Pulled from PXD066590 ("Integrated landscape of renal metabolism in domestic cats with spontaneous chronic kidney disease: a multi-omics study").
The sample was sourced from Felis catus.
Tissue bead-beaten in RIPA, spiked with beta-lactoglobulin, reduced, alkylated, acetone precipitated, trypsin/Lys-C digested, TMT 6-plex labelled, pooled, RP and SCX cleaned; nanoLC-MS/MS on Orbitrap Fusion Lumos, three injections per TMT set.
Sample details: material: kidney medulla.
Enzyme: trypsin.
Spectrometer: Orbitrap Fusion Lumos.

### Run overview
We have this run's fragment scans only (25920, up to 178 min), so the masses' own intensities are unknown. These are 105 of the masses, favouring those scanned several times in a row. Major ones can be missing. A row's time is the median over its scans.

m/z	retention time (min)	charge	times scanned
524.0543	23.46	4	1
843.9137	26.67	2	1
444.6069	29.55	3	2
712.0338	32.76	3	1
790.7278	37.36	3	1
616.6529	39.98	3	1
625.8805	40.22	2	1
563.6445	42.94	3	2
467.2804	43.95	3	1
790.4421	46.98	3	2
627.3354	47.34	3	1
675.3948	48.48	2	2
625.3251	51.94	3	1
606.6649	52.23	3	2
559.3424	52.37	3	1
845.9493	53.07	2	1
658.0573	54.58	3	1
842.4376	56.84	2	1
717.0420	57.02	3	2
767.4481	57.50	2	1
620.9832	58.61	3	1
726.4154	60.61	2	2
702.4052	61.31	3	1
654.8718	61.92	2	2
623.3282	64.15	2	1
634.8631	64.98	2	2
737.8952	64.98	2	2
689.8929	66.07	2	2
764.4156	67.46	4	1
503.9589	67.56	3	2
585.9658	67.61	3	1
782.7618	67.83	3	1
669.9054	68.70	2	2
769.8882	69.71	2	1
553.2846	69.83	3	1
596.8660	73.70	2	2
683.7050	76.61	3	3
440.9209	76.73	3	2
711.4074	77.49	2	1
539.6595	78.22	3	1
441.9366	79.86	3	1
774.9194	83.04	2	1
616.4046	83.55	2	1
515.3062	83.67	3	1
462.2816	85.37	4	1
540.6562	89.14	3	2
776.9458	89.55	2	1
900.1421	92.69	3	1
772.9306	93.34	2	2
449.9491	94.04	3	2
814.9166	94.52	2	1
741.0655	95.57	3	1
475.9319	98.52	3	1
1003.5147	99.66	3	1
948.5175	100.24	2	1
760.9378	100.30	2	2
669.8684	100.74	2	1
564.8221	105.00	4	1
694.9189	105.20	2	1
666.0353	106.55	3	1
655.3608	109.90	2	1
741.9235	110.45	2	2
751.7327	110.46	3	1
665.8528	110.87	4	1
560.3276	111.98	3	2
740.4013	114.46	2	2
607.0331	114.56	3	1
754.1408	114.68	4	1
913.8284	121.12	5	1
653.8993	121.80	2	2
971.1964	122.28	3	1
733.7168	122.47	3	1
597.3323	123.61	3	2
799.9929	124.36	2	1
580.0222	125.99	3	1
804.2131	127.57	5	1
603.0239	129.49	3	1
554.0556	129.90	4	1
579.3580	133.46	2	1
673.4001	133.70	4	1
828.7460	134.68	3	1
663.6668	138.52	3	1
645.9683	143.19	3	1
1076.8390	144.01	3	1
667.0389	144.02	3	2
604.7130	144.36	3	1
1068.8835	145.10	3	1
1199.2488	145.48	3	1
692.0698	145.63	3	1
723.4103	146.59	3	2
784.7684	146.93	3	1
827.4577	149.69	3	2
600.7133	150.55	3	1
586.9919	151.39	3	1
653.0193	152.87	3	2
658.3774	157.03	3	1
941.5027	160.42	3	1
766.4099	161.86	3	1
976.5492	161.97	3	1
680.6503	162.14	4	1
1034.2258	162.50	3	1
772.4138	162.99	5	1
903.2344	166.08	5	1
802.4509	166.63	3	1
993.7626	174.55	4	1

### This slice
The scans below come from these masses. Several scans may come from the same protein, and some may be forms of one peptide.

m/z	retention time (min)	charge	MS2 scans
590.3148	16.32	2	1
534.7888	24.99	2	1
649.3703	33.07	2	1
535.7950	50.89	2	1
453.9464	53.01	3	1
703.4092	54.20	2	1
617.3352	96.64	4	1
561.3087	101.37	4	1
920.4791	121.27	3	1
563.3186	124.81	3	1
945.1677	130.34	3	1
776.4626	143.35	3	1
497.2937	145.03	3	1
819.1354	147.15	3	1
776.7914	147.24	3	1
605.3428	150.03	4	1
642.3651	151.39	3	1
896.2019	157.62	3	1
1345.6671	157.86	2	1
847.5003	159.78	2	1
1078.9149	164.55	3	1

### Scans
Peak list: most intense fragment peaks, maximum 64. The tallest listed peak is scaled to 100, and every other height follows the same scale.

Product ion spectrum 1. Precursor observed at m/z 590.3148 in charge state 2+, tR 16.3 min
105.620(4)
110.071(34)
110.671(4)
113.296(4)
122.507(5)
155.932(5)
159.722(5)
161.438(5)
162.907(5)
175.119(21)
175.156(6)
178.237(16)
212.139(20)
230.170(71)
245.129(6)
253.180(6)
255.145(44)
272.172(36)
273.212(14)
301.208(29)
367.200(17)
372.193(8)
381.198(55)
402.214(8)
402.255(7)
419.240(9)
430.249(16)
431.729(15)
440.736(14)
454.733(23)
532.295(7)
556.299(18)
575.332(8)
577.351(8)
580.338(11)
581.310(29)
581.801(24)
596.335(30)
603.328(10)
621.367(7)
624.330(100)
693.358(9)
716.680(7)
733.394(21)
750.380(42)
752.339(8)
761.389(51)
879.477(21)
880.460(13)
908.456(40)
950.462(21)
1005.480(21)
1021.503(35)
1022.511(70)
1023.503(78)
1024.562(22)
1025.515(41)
First choice: (tmt)-AEGHHFPR, probability 99%
Source protein: N-acyl-aliphatic-L-amino acid amidohydrolase (GFUS, A0ABI8A0W7)
Fragment matches: 175.119 (y1), 272.172 (y2), 419.240 (y3), 556.299 (y4), 693.358 (y5), 750.380 (y6), 301.208 (b1), 430.249 (b2), 624.330 (b4), 761.389 (b5), 381.198 (b5^2), 908.456 (b6), 454.733 (b6^2), 255.145 (y2-NH3), 402.214 (y3-NH3), 372.193 (b5-H2O^2), 273.212 (a1), 402.255 (a2), 596.335 (a4), 733.394 (a5), 880.460 (a6), 581.310 (prec-H2O^2), 581.801 (prec-NH3^2), 245.129 (int. FP), 110.071 (imm H), 230.170 (cleaved tag)

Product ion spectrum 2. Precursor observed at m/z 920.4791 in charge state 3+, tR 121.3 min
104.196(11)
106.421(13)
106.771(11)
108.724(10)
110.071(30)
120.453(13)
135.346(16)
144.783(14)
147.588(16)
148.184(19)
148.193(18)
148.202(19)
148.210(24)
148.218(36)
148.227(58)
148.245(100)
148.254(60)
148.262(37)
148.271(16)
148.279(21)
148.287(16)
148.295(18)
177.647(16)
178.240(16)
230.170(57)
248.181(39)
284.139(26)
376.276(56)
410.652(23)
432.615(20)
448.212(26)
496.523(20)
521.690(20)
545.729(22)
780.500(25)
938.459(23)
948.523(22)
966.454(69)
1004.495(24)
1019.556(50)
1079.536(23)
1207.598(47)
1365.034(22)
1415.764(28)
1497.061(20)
First choice: (tmt)-FTC(cam)EQALQHPWIAGDTALDK(tmt), probability 90%
Source protein: Protein kinase domain-containing protein (CAMK1, A0ABI7WXR8)
Fragment matches: 376.276 (y1), 948.523 (y7), 1019.556 (y8), 1415.764 (y11), 966.454 (b6), 1079.536 (b7), 1207.598 (b8), 938.459 (a6), 110.071 (imm H), 230.170 (cleaved tag)

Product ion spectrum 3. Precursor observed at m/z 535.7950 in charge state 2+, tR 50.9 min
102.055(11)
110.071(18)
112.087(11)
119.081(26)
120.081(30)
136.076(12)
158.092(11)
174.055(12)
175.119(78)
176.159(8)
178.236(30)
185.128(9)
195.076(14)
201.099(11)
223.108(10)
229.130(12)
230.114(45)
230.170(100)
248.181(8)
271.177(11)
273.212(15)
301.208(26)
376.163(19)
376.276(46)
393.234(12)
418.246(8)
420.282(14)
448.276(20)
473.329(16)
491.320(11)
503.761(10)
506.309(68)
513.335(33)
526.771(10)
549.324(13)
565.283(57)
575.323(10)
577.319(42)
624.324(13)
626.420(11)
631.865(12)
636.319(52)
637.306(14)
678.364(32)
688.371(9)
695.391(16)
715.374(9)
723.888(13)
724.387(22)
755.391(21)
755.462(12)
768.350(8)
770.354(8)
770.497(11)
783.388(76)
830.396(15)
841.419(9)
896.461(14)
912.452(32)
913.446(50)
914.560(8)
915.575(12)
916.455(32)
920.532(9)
First choice: (tmt)-YGDAFIR, probability 95%
Source protein: Sm domain-containing protein (LSM6, A0ABI7YRH7)
Fragment matches: 175.119 (y1), 506.309 (y4), 678.364 (y6), 393.234 (b1), 565.283 (b3), 636.319 (b4), 783.388 (b5), 158.092 (y1-NH3), 271.177 (y2-NH3), 418.246 (y3-NH3), 755.391 (a5), 112.087 (imm R-NH3), 120.081 (imm F), 136.076 (imm Y), 230.170 (cleaved tag)

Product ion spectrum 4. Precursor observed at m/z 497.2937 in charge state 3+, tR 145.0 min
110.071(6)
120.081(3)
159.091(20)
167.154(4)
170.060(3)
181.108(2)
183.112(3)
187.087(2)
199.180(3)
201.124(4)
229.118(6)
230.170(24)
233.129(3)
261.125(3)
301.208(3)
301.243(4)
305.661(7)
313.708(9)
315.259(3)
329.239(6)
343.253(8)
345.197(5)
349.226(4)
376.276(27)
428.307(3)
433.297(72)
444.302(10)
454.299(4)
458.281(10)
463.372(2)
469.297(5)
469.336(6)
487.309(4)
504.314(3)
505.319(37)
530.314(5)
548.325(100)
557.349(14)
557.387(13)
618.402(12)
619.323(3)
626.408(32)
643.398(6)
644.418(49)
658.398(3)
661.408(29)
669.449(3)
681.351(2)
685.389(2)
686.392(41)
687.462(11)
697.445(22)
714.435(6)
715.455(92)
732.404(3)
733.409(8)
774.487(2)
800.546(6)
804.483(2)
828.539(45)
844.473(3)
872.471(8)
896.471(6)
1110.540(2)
First choice: (tmt)-DLVEWLEK(tmt), probability 99%
Source protein: Acetyl-CoA carboxylase 1 (ACACA, A0ABI8ACI9)
Fragment matches: 376.276 (y1), 505.319 (y2), 618.402 (y3), 804.483 (y4), 345.197 (b1), 458.281 (b2), 557.349 (b3), 686.392 (b4), 872.471 (b5), 487.309 (y2-H2O), 658.398 (a4), 844.473 (a5), 159.091 (imm W), 230.170 (cleaved tag)
Looks chimeric with: (tmt)-LTLSALLDGK(tmt), charge 3, m/z 496.98; its peaks: 433.297 (y2), 444.302 (b2), 548.325 (y3), 557.387 (b3), 644.418 (b4), 661.408 (y4), 715.455 (b5), 774.487 (y5), 828.539 (b6)

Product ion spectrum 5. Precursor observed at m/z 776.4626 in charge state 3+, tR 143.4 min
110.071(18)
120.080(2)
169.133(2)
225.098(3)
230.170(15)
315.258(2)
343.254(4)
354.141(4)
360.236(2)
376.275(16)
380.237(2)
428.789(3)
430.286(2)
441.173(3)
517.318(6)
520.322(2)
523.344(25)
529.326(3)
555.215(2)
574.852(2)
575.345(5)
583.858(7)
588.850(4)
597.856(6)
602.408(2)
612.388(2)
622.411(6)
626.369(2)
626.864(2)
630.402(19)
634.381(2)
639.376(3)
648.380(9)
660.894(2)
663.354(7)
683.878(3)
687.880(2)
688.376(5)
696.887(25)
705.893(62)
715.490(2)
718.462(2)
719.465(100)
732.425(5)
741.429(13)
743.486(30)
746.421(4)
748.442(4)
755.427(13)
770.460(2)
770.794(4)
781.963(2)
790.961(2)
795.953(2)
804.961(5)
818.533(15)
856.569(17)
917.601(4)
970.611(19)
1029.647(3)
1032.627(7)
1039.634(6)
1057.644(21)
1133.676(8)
First choice: (tmt)-LSSLLLNSHTDVVPVFK(tmt), probability 99%
Source protein: N-acyl-aliphatic-L-amino acid amidohydrolase (GFUS, A0ABI8A0W7)
Fragment matches: 376.275 (y1), 523.344 (y2), 622.411 (y3), 719.465 (y4), 360.236 (y4^2), 818.533 (y5), 917.601 (y6), 1032.627 (y7), 1133.676 (y8), 343.254 (b1), 430.286 (b2), 517.318 (b3), 630.402 (b4), 743.486 (b5), 856.569 (b6), 970.611 (b7), 1057.644 (b8), 597.856 (b9^2), 648.380 (b10^2), 705.893 (b11^2), 755.427 (b12^2), 804.961 (b13^2), 626.864 (y9-H2O^2), 612.388 (b4-H2O), 1039.634 (b8-H2O), 588.850 (b9-H2O^2), 639.376 (b10-H2O^2), 696.887 (b11-H2O^2), 746.421 (b12-H2O^2), 795.953 (b13-H2O^2), 315.258 (a1), 602.408 (a4), 715.490 (a5), 1029.647 (a8), 770.460 (prec-H2O^3), 770.794 (prec-NH3^3), 225.098 (int. SH), 354.141 (int. HTD), 441.173 (int. SHTD), 110.071 (imm H), 120.080 (imm F), 230.170 (cleaved tag)

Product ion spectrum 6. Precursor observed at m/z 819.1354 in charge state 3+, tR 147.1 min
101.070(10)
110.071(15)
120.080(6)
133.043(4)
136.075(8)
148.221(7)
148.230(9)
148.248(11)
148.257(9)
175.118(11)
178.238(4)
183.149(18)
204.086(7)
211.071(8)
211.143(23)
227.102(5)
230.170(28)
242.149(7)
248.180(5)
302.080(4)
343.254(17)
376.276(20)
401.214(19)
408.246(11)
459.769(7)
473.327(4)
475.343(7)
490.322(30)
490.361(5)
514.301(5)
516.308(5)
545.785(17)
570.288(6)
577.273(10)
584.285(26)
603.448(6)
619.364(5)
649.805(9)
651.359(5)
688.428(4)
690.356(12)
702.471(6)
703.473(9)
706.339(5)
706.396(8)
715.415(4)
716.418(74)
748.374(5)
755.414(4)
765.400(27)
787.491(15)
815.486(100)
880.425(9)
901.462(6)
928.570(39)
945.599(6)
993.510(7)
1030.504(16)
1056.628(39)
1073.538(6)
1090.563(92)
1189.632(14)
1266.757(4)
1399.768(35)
First choice: (tmt)-IFPEVIQPLVPLDNHIPER, probability 99%
Source protein: Syndecan/Neurexin domain-containing protein (SDC4, A0ABI8A6R7)
Fragment matches: 175.118 (y1), 401.214 (y3), 514.301 (y4), 651.359 (y5), 765.400 (y6), 880.425 (y7), 993.510 (y8), 1090.563 (y9), 545.785 (y9^2), 1189.632 (y10), 1399.768 (y12), 343.254 (b1), 490.322 (b2), 716.418 (b4), 815.486 (b5), 928.570 (b6), 1056.628 (b7), 1266.757 (b9), 748.374 (y6-NH3), 1073.538 (y9-NH3), 755.414 (y13-H2O^2), 787.491 (a5), 183.149 (int. PL-CO), 211.143 (int. PL), 227.102 (int. PE), 242.149 (int. IQ), 577.273 (int. PLDNH), 690.356 (int. PLDNHI), 101.070 (imm Q), 110.071 (imm H), 120.080 (imm F), 230.170 (cleaved tag)

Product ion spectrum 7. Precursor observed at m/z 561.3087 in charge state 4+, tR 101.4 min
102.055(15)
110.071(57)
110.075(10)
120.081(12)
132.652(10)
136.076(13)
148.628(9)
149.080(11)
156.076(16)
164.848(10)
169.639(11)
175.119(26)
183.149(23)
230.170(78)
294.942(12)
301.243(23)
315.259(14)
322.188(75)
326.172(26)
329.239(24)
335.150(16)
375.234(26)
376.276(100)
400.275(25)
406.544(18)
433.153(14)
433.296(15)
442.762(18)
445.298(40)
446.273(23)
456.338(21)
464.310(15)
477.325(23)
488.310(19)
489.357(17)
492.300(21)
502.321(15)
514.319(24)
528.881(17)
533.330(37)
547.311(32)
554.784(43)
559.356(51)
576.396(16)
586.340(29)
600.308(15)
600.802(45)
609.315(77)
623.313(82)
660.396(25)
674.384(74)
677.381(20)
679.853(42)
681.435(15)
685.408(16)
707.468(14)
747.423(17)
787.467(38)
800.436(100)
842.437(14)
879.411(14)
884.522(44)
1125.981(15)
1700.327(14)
First choice: (tmt)-LNEVDHNGHLPLDLALSR, probability 99%
Source protein: Ankyrin repeat and FYVE domain containing 1 (ANKFY1, A0ABI7XGR6)
Fragment matches: 175.119 (y1), 375.234 (y3), 446.273 (y4), 559.356 (y5), 674.384 (y6), 787.467 (y7), 884.522 (y8), 442.762 (y8^2), 586.340 (b3), 685.408 (b4), 800.436 (b5), 554.784 (b8^2), 623.313 (b9^2), 679.853 (b10^2), 842.437 (b13^2), 315.259 (a1), 326.172 (int. PLD), 102.055 (imm E), 110.071 (imm H), 230.170 (cleaved tag)

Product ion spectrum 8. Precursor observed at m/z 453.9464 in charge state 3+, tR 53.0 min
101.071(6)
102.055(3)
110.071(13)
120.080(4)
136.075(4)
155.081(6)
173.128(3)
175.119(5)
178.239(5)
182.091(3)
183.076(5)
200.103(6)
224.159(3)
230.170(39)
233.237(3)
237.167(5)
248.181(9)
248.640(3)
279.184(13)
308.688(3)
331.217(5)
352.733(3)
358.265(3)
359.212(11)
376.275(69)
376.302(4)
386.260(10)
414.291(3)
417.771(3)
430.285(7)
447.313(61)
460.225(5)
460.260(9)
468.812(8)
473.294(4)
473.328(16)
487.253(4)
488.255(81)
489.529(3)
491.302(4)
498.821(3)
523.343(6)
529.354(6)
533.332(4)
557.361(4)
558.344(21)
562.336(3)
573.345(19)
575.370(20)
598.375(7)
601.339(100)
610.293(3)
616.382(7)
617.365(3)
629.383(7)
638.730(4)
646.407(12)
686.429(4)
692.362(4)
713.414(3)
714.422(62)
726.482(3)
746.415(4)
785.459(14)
First choice: (tmt)-EEILAQAK(tmt), probability 99%
Source protein: Myosin-9 (MYH9, A0ABI7YXZ1)
Fragment matches: 376.275 (y1), 447.313 (y2), 224.159 (y2^2), 575.370 (y3), 646.407 (y4), 359.212 (b1), 488.255 (b2), 601.339 (b3), 714.422 (b4), 785.459 (b5), 358.265 (y1-H2O), 430.285 (y2-NH3), 557.361 (y3-H2O), 558.344 (y3-NH3), 629.383 (y4-NH3), 331.217 (a1), 460.260 (a2), 573.345 (a3), 686.429 (a4), 200.103 (int. AQ), 101.071 (imm Q), 102.055 (imm E), 230.170 (cleaved tag)

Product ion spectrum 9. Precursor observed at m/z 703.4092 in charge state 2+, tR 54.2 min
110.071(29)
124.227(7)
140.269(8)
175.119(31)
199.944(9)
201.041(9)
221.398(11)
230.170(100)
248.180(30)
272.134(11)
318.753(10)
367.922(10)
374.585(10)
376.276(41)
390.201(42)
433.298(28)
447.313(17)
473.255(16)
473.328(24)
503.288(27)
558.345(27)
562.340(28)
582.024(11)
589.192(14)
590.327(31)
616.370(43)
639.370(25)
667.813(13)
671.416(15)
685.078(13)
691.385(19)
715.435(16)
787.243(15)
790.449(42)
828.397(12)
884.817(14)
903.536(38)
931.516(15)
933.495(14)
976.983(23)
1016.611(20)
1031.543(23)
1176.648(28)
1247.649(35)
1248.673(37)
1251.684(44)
First choice: (tmt)-C(cam)IIVEEGK(tmt), probability 99%
Source protein: ADF-H domain-containing protein (DSTN, A0ABI7VVZ3)
Fragment matches: 376.276 (y1), 433.298 (y2), 562.340 (y3), 691.385 (y4), 790.449 (y5), 903.536 (y6), 1016.611 (y7), 390.201 (b1), 503.288 (b2), 616.370 (b3), 715.435 (b4), 230.170 (cleaved tag)

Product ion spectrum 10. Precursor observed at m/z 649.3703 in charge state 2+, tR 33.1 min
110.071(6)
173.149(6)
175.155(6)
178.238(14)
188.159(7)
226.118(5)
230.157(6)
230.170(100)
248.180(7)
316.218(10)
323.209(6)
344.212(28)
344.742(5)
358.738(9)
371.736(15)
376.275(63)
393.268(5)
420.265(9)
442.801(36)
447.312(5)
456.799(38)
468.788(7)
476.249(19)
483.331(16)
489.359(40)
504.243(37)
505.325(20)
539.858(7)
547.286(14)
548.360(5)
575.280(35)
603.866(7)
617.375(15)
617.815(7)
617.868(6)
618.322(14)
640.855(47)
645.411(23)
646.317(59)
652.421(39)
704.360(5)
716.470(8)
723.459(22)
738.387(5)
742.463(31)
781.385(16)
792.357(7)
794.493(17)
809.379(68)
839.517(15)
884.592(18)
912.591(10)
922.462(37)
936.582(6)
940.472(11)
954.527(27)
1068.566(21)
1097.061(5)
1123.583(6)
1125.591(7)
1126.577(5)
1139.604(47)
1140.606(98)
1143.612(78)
First choice: (tmt)-NC(cam)AAYLK(tmt), probability 99%
Source protein: Myosin-9 (MYH9, A0ABI7YXZ1)
Fragment matches: 376.275 (y1), 489.359 (y2), 652.421 (y3), 723.459 (y4), 794.493 (y5), 954.527 (y6), 344.212 (b1), 504.243 (b2), 575.280 (b3), 646.317 (b4), 809.379 (b5), 922.462 (b6), 792.357 (b5-NH3), 316.218 (a1), 476.249 (a2), 547.286 (a3), 618.322 (a4), 781.385 (a5), 640.855 (prec-NH3^2), 230.170 (cleaved tag)

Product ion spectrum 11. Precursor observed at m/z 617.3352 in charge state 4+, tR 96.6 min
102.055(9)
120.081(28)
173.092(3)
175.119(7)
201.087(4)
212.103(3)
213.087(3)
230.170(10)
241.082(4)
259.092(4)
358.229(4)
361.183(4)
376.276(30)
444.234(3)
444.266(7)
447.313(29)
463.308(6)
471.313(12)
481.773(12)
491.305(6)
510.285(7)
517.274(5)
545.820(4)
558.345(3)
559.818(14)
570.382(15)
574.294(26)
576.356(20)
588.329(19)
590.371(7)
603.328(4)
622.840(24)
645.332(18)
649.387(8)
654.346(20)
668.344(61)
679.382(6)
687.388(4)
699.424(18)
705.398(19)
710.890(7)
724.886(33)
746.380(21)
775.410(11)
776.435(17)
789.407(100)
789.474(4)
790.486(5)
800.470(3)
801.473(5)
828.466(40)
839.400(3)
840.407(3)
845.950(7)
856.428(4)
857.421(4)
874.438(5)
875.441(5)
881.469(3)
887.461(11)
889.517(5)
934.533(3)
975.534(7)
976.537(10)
First choice: (tmt)-K(tmt)MEDGVGC(cam)LEIAEEAK(tmt), probability 99%
Source protein: Myosin-9 (MYH9, A0ABI7YXZ1)
Fragment matches: 376.276 (y1), 447.313 (y2), 576.356 (y3), 705.398 (y4), 776.435 (y5), 889.517 (y6), 481.773 (b4^2), 510.285 (b5^2), 559.818 (b6^2), 588.329 (b7^2), 668.344 (b8^2), 724.886 (b9^2), 789.407 (b10^2), 845.950 (b11^2), 881.469 (b12^2), 558.345 (y3-H2O), 687.388 (y4-H2O), 173.092 (int. AE-CO), 201.087 (int. AE), 241.082 (int. EE-H2O), 259.092 (int. EE), 102.055 (imm E), 230.170 (cleaved tag)

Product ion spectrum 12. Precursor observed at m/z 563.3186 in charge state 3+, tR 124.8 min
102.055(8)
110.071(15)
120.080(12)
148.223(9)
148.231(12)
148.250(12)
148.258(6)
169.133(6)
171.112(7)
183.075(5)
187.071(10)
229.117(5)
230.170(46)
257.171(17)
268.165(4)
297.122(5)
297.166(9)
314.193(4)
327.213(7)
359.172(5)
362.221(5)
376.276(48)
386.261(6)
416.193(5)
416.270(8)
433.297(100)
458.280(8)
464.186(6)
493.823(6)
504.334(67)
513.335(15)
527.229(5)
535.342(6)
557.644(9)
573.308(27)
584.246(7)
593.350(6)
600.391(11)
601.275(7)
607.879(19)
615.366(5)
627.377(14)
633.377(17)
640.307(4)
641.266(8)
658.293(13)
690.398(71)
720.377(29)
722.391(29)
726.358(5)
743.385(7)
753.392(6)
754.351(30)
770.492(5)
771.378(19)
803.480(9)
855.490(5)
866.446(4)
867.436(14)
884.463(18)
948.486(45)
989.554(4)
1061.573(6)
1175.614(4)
First choice: (tmt)-LDDFLDLNHK(tmt), probability 99%
Source protein: Ubiquitin-like domain-containing CTD phosphatase 1 (UBLCP1, A0ABI7WS28)
Fragment matches: 376.276 (y1), 513.335 (y2), 257.171 (y2^2), 627.377 (y3), 314.193 (y3^2), 855.490 (y5), 458.280 (b2), 573.308 (b3), 720.377 (b4), 948.486 (b6), 1061.573 (b7), 1175.614 (b8), 362.221 (y4-NH3^2), 557.644 (prec-NH3^3), 110.071 (imm H), 120.080 (imm F), 230.170 (cleaved tag)

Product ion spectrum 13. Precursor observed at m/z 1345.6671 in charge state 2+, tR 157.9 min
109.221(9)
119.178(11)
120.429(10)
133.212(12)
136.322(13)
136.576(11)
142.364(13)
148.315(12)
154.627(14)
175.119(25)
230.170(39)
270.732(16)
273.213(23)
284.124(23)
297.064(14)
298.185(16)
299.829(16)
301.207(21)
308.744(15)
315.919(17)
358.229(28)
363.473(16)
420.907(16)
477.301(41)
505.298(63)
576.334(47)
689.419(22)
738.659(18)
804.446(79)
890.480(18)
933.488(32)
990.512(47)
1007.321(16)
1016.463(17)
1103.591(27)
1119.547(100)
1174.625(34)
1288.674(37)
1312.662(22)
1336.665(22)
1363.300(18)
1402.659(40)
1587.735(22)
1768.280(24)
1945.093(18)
First choice: (tmt)-AGFALDEGLANPADAFTVFYSER, probability 99%
Source protein: N-acyl-aliphatic-L-amino acid amidohydrolase (GFUS, A0ABI8A0W7)
Fragment matches: 175.119 (y1), 1119.547 (y9), 1402.659 (y12), 1587.735 (y14), 301.207 (b1), 358.229 (b2), 505.298 (b3), 576.334 (b4), 689.419 (b5), 804.446 (b6), 933.488 (b7), 990.512 (b8), 1103.591 (b9), 1174.625 (b10), 1288.674 (b11), 273.213 (a1), 477.301 (a3), 1336.665 (prec-H2O^2), 284.124 (int. PAD), 230.170 (cleaved tag)

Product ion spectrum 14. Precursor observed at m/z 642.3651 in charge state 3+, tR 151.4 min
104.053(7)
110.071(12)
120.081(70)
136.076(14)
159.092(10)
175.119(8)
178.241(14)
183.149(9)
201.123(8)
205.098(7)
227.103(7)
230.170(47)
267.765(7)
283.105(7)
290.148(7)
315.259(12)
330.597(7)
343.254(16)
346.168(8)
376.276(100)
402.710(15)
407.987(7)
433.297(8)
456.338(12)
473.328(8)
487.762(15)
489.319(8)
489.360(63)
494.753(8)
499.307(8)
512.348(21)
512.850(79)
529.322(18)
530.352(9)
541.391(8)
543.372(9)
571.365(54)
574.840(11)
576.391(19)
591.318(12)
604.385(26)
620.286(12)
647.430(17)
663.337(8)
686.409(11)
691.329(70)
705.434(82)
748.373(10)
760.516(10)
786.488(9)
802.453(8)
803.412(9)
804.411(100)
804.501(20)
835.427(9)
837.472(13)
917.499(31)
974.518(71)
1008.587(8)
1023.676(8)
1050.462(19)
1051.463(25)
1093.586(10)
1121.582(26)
First choice: (tmt)-TEC(cam)ALLGFVTDLK(tmt), probability 99%
Source protein: Calcium-transporting ATPase (ATP2B4, A0ABI7YRU4)
Fragment matches: 376.276 (y1), 489.360 (y2), 604.385 (y3), 705.434 (y4), 804.501 (y5), 1008.587 (y7), 620.286 (b3), 691.329 (b4), 804.411 (b5), 917.499 (b6), 974.518 (b7), 1121.582 (b8), 786.488 (y5-H2O), 663.337 (a4), 1093.586 (a8), 201.123 (int. VT), 205.098 (int. GF), 120.081 (imm F), 230.170 (cleaved tag)

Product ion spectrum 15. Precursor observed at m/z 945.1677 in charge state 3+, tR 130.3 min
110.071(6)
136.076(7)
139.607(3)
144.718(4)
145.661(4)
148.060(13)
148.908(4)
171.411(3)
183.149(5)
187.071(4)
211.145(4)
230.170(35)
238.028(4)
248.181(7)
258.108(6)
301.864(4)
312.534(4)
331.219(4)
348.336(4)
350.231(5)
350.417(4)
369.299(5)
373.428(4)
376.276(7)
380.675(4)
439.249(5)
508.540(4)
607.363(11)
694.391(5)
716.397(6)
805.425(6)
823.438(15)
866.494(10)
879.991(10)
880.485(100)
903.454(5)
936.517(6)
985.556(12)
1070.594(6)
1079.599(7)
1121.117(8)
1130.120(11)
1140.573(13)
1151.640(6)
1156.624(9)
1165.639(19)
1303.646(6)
First choice: (tmt)-TYLSEGPYYVK(tmt)PISTTAVEGAE, probability 99%
Source protein: 26S proteasome non-ATPase regulatory subunit 5 (PSMD5, A0ABI7X074)
Fragment matches: 148.060 (y1), 716.397 (y12^2), 331.219 (b1), 607.363 (b3), 694.391 (b4), 823.438 (b5), 1140.573 (b8), 1303.646 (b9), 880.485 (b11^2), 985.556 (b13^2), 1079.599 (b15^2), 1130.120 (b16^2), 1165.639 (b17^2), 258.108 (y3-H2O), 805.425 (b5-H2O), 1070.594 (b15-H2O^2), 1121.117 (b16-H2O^2), 1156.624 (b17-H2O^2), 183.149 (int. PI-CO), 187.071 (int. EG), 211.145 (int. PI), 136.076 (imm Y), 230.170 (cleaved tag)

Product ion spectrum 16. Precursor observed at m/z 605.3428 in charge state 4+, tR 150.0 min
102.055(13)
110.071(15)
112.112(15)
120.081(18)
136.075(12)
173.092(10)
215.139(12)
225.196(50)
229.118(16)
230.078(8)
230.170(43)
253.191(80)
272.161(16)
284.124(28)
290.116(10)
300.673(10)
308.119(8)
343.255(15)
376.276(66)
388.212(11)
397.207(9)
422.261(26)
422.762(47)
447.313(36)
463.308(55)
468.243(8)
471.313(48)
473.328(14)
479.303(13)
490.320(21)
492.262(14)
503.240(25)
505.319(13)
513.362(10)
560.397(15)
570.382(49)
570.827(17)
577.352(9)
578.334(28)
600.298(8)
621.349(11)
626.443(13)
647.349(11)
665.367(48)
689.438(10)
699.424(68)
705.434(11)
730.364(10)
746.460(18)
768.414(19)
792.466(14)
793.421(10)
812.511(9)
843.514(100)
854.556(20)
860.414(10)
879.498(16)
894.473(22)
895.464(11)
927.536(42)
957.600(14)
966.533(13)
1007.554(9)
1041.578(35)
First choice: (tmt)-LQVELDNVTGLLTQSDSK(tmt), probability 99%
Source protein: Myosin-9 (MYH9, A0ABI7YXZ1)
Fragment matches: 376.276 (y1), 463.308 (y2), 578.334 (y3), 665.367 (y4), 793.421 (y5), 894.473 (y6), 1007.554 (y7), 343.255 (b1), 471.313 (b2), 570.382 (b3), 699.424 (b4), 812.511 (b5), 927.536 (b6), 1041.578 (b7), 388.212 (y5-H2O^2), 272.161 (int. TGL), 102.055 (imm E), 230.170 (cleaved tag)

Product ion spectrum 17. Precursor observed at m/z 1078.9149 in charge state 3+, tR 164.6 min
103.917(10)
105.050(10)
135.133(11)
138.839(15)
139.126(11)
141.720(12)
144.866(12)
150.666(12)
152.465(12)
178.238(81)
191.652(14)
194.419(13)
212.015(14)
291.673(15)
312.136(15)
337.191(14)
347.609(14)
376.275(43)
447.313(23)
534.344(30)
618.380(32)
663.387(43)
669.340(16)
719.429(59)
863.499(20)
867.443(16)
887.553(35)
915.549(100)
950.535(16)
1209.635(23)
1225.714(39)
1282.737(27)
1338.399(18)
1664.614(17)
First choice: (tmt)-AGFITPVPGGVGPMTVAMLMQSTVESAK(tmt), probability 90%
Source protein: C-1-tetrahydrofolate synthase, cytoplasmic (MTHFD1, A0ABI8A560)
Fragment matches: 376.275 (y1), 447.313 (y2), 534.344 (y3), 663.387 (y4), 863.499 (y6), 950.535 (y7), 1209.635 (y9), 618.380 (b4), 719.429 (b5), 915.549 (b7), 1225.714 (b11), 1282.737 (b12), 887.553 (a7)

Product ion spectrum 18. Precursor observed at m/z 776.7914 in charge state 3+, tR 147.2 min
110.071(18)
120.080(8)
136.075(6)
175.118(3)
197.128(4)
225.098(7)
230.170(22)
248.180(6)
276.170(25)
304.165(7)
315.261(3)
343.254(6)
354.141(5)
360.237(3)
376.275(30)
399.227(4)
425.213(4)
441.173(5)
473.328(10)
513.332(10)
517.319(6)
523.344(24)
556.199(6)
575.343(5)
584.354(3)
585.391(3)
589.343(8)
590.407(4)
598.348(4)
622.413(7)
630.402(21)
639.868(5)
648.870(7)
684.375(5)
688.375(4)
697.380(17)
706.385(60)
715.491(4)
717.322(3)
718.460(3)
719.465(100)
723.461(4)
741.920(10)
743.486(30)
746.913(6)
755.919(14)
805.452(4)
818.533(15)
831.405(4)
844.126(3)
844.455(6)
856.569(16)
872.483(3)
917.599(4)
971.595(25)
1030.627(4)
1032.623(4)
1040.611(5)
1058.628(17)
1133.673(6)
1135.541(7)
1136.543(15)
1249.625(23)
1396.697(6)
Against scan 5, the neutral mass is about 0.99 Da heavier. The peaks in common include scan 5's y2, y3, y4, y4^2, y5, y6, y7 and y8. Moved by the same mass, divided by the ion's charge: scan 5's b7 to 971.595, b8 to 1058.628, b9^2 to 598.348, b10^2 to 648.870, b11^2 to 706.385.
First choice: (tmt)-LSSLLLN(deam)SHTDVVPVFK(tmt), probability 99%
Source protein: N-acyl-aliphatic-L-amino acid amidohydrolase (GFUS, A0ABI8A0W7)
Fragment matches: 376.275 (y1), 523.344 (y2), 622.413 (y3), 719.465 (y4), 360.237 (y4^2), 818.533 (y5), 917.599 (y6), 1032.623 (y7), 1133.673 (y8), 343.254 (b1), 517.319 (b3), 630.402 (b4), 743.486 (b5), 856.569 (b6), 971.595 (b7), 1058.628 (b8), 598.348 (b9^2), 648.870 (b10^2), 706.385 (b11^2), 755.919 (b12^2), 805.452 (b13^2), 1040.611 (b8-H2O), 589.343 (b9-H2O^2), 639.868 (b10-H2O^2), 697.380 (b11-H2O^2), 746.913 (b12-H2O^2), 315.261 (a1), 715.491 (a5), 1030.627 (a8), 197.128 (int. VP), 225.098 (int. SH), 354.141 (int. HTD), 441.173 (int. N(deam)SHT), 110.071 (imm H), 120.080 (imm F), 230.170 (cleaved tag)

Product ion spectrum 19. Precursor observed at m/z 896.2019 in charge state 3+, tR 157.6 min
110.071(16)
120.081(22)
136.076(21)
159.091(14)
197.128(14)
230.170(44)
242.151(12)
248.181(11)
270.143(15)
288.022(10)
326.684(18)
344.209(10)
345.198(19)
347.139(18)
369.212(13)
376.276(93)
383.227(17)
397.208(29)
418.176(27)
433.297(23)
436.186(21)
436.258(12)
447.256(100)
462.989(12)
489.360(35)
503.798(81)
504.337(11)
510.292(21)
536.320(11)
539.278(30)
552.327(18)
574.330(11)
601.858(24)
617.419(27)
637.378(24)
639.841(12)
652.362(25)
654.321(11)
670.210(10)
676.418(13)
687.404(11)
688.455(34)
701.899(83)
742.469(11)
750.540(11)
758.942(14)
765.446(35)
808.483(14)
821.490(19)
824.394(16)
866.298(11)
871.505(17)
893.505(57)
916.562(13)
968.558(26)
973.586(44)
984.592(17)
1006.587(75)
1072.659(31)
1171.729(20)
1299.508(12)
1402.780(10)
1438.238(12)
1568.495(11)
First choice: (tmt)-N(deam)GHIIQLPVAEIVVGDIAQIK(tmt), probability 98%
Source protein: Calcium-transporting ATPase (ATP2B4, A0ABI7YRU4)
Fragment matches: 376.276 (y1), 489.360 (y2), 617.419 (y3), 688.455 (y4), 916.562 (y6), 973.586 (y7), 1072.659 (y8), 1171.729 (y9), 345.198 (b1), 539.278 (b3), 270.143 (b3^2), 652.362 (b4), 326.684 (b4^2), 765.446 (b5), 383.227 (b5^2), 893.505 (b6), 447.256 (b6^2), 1006.587 (b7), 503.798 (b7^2), 552.327 (b8^2), 601.858 (b9^2), 637.378 (b10^2), 1402.780 (b11), 701.899 (b11^2), 197.128 (int. PV), 242.151 (int. IQ), 397.208 (int. PVAE), 510.292 (int. PVAEI), 110.071 (imm H), 230.170 (cleaved tag)

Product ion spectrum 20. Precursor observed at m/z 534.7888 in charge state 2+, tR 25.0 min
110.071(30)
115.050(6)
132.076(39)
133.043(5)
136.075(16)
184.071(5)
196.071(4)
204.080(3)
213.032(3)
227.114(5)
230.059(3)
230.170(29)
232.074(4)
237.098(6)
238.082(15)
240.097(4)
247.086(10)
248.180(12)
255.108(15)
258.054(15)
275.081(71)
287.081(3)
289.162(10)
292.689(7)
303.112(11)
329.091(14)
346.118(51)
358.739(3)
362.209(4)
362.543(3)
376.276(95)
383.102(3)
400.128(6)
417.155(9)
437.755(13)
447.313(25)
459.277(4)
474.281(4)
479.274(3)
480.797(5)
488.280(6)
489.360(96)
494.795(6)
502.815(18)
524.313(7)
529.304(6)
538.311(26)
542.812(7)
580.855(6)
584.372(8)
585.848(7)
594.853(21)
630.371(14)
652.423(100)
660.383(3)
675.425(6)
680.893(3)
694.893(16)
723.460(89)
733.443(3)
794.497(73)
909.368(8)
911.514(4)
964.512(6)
Relative to scan 10, this peptide measures about 229.16 Da lighter. Shared peaks include that scan's y1, y2, y3, y4 and y5. Moved by the same mass: scan 10's b2 to 275.081, b3 to 346.118, b4 to 417.155.
First choice: NC(cam)AAYLK(tmt), probability 98%
Source protein: Myosin-9 (MYH9, A0ABI7YXZ1)
Fragment matches: 376.276 (y1), 489.360 (y2), 652.423 (y3), 723.460 (y4), 794.497 (y5), 275.081 (b2), 346.118 (b3), 417.155 (b4), 258.054 (b2-NH3), 329.091 (b3-NH3), 400.128 (b4-NH3), 247.086 (a2), 204.080 (int. C(cam)A-CO), 232.074 (int. C(cam)A), 303.112 (int. C(cam)AA), 133.043 (imm C(cam)), 136.075 (imm Y), 230.170 (cleaved tag)

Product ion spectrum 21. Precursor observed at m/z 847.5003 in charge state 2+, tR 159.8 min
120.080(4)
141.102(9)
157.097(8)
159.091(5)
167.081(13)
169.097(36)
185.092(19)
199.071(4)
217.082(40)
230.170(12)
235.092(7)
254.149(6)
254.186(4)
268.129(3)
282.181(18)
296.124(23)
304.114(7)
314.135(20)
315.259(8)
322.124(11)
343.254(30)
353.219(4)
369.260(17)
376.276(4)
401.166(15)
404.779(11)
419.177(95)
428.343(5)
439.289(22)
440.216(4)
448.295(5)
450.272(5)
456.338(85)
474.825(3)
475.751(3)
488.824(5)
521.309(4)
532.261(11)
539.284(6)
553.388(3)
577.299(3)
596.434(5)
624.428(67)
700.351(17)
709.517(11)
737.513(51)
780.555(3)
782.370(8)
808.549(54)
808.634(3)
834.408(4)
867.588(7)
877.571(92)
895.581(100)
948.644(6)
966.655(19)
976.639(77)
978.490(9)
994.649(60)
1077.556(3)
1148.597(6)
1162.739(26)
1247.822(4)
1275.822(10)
First choice: (tmt)-LLPALASVPALPSES, probability 99%
Source protein: N-acyl-aliphatic-L-amino acid amidohydrolase (GFUS, A0ABI8A0W7)
Fragment matches: 235.092 (y2), 322.124 (y3), 419.177 (y4), 532.261 (y5), 700.351 (y7), 343.254 (b1), 456.338 (b2), 553.388 (b3), 624.428 (b4), 737.513 (b5), 808.549 (b6), 895.581 (b7), 994.649 (b8), 1162.739 (b10), 1275.822 (b11), 217.082 (y2-H2O), 304.114 (y3-H2O), 401.166 (y4-H2O), 877.571 (b7-H2O), 976.639 (b8-H2O), 315.259 (a1), 428.343 (a2), 596.434 (a4), 709.517 (a5), 780.555 (a6), 867.588 (a7), 966.655 (a8), 1247.822 (a11), 141.102 (int. PA-CO), 157.097 (int. PS-CO), 167.081 (int. PS-H2O), 169.097 (int. PA), 185.092 (int. PS), 282.181 (int. LPA), 296.124 (int. PSE-H2O), 314.135 (int. PSE), 353.219 (int. PALA), 230.170 (cleaved tag)

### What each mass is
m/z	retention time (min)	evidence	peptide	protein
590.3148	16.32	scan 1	(tmt)-AEGHHFPR	GFUS
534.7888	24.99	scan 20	NC(cam)AAYLK(tmt)	MYH9
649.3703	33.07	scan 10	(tmt)-NC(cam)AAYLK(tmt)	MYH9
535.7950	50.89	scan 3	(tmt)-YGDAFIR	LSM6
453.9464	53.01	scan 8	(tmt)-EEILAQAK(tmt)	MYH9
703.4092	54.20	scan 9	(tmt)-C(cam)IIVEEGK(tmt)	DSTN
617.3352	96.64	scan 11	(tmt)-K(tmt)MEDGVGC(cam)LEIAEEAK(tmt)	MYH9
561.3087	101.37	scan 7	(tmt)-LNEVDHNGHLPLDLALSR	ANKFY1
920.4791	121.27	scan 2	(tmt)-FTC(cam)EQALQHPWIAGDTALDK(tmt)	CAMK1
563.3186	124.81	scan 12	(tmt)-LDDFLDLNHK(tmt)	UBLCP1
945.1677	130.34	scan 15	(tmt)-TYLSEGPYYVK(tmt)PISTTAVEGAE	PSMD5
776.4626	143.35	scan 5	(tmt)-LSSLLLNSHTDVVPVFK(tmt)	GFUS
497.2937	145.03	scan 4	(tmt)-DLVEWLEK(tmt)	ACACA
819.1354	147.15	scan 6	(tmt)-IFPEVIQPLVPLDNHIPER	SDC4
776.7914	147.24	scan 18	(tmt)-LSSLLLN(deam)SHTDVVPVFK(tmt)	GFUS
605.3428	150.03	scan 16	(tmt)-LQVELDNVTGLLTQSDSK(tmt)	MYH9
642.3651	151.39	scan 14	(tmt)-TEC(cam)ALLGFVTDLK(tmt)	ATP2B4
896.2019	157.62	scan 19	(tmt)-N(deam)GHIIQLPVAEIVVGDIAQIK(tmt)	ATP2B4
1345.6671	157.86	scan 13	(tmt)-AGFALDEGLANPADAFTVFYSER	GFUS
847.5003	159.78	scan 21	(tmt)-LLPALASVPALPSES	GFUS
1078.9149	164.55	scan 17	(tmt)-AGFITPVPGGVGPMTVAMLMQSTVESAK(tmt)	MTHFD1

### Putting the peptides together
- Scans 1, 5, 13, 18 and 21: 4 peptides of N-acyl-aliphatic-L-amino acid amidohydrolase (GFUS, A0ABI8A0W7). These scans cover residues 122-138, 180-187, 219-241 and 444-458 of its 458 residues.
- Scans 8, 10, 11, 16 and 20: 4 peptides of Myosin-9 (MYH9, A0ABI7YXZ1). These scans cover residues 836-842, 1299-1316, 1393-1408 and 1683-1690 of its 1981 residues.
- Scans 14 and 19: 2 peptides of Calcium-transporting ATPase (ATP2B4, A0ABI7YRU4). These scans cover residues 195-215 and 535-547 of its 1207 residues.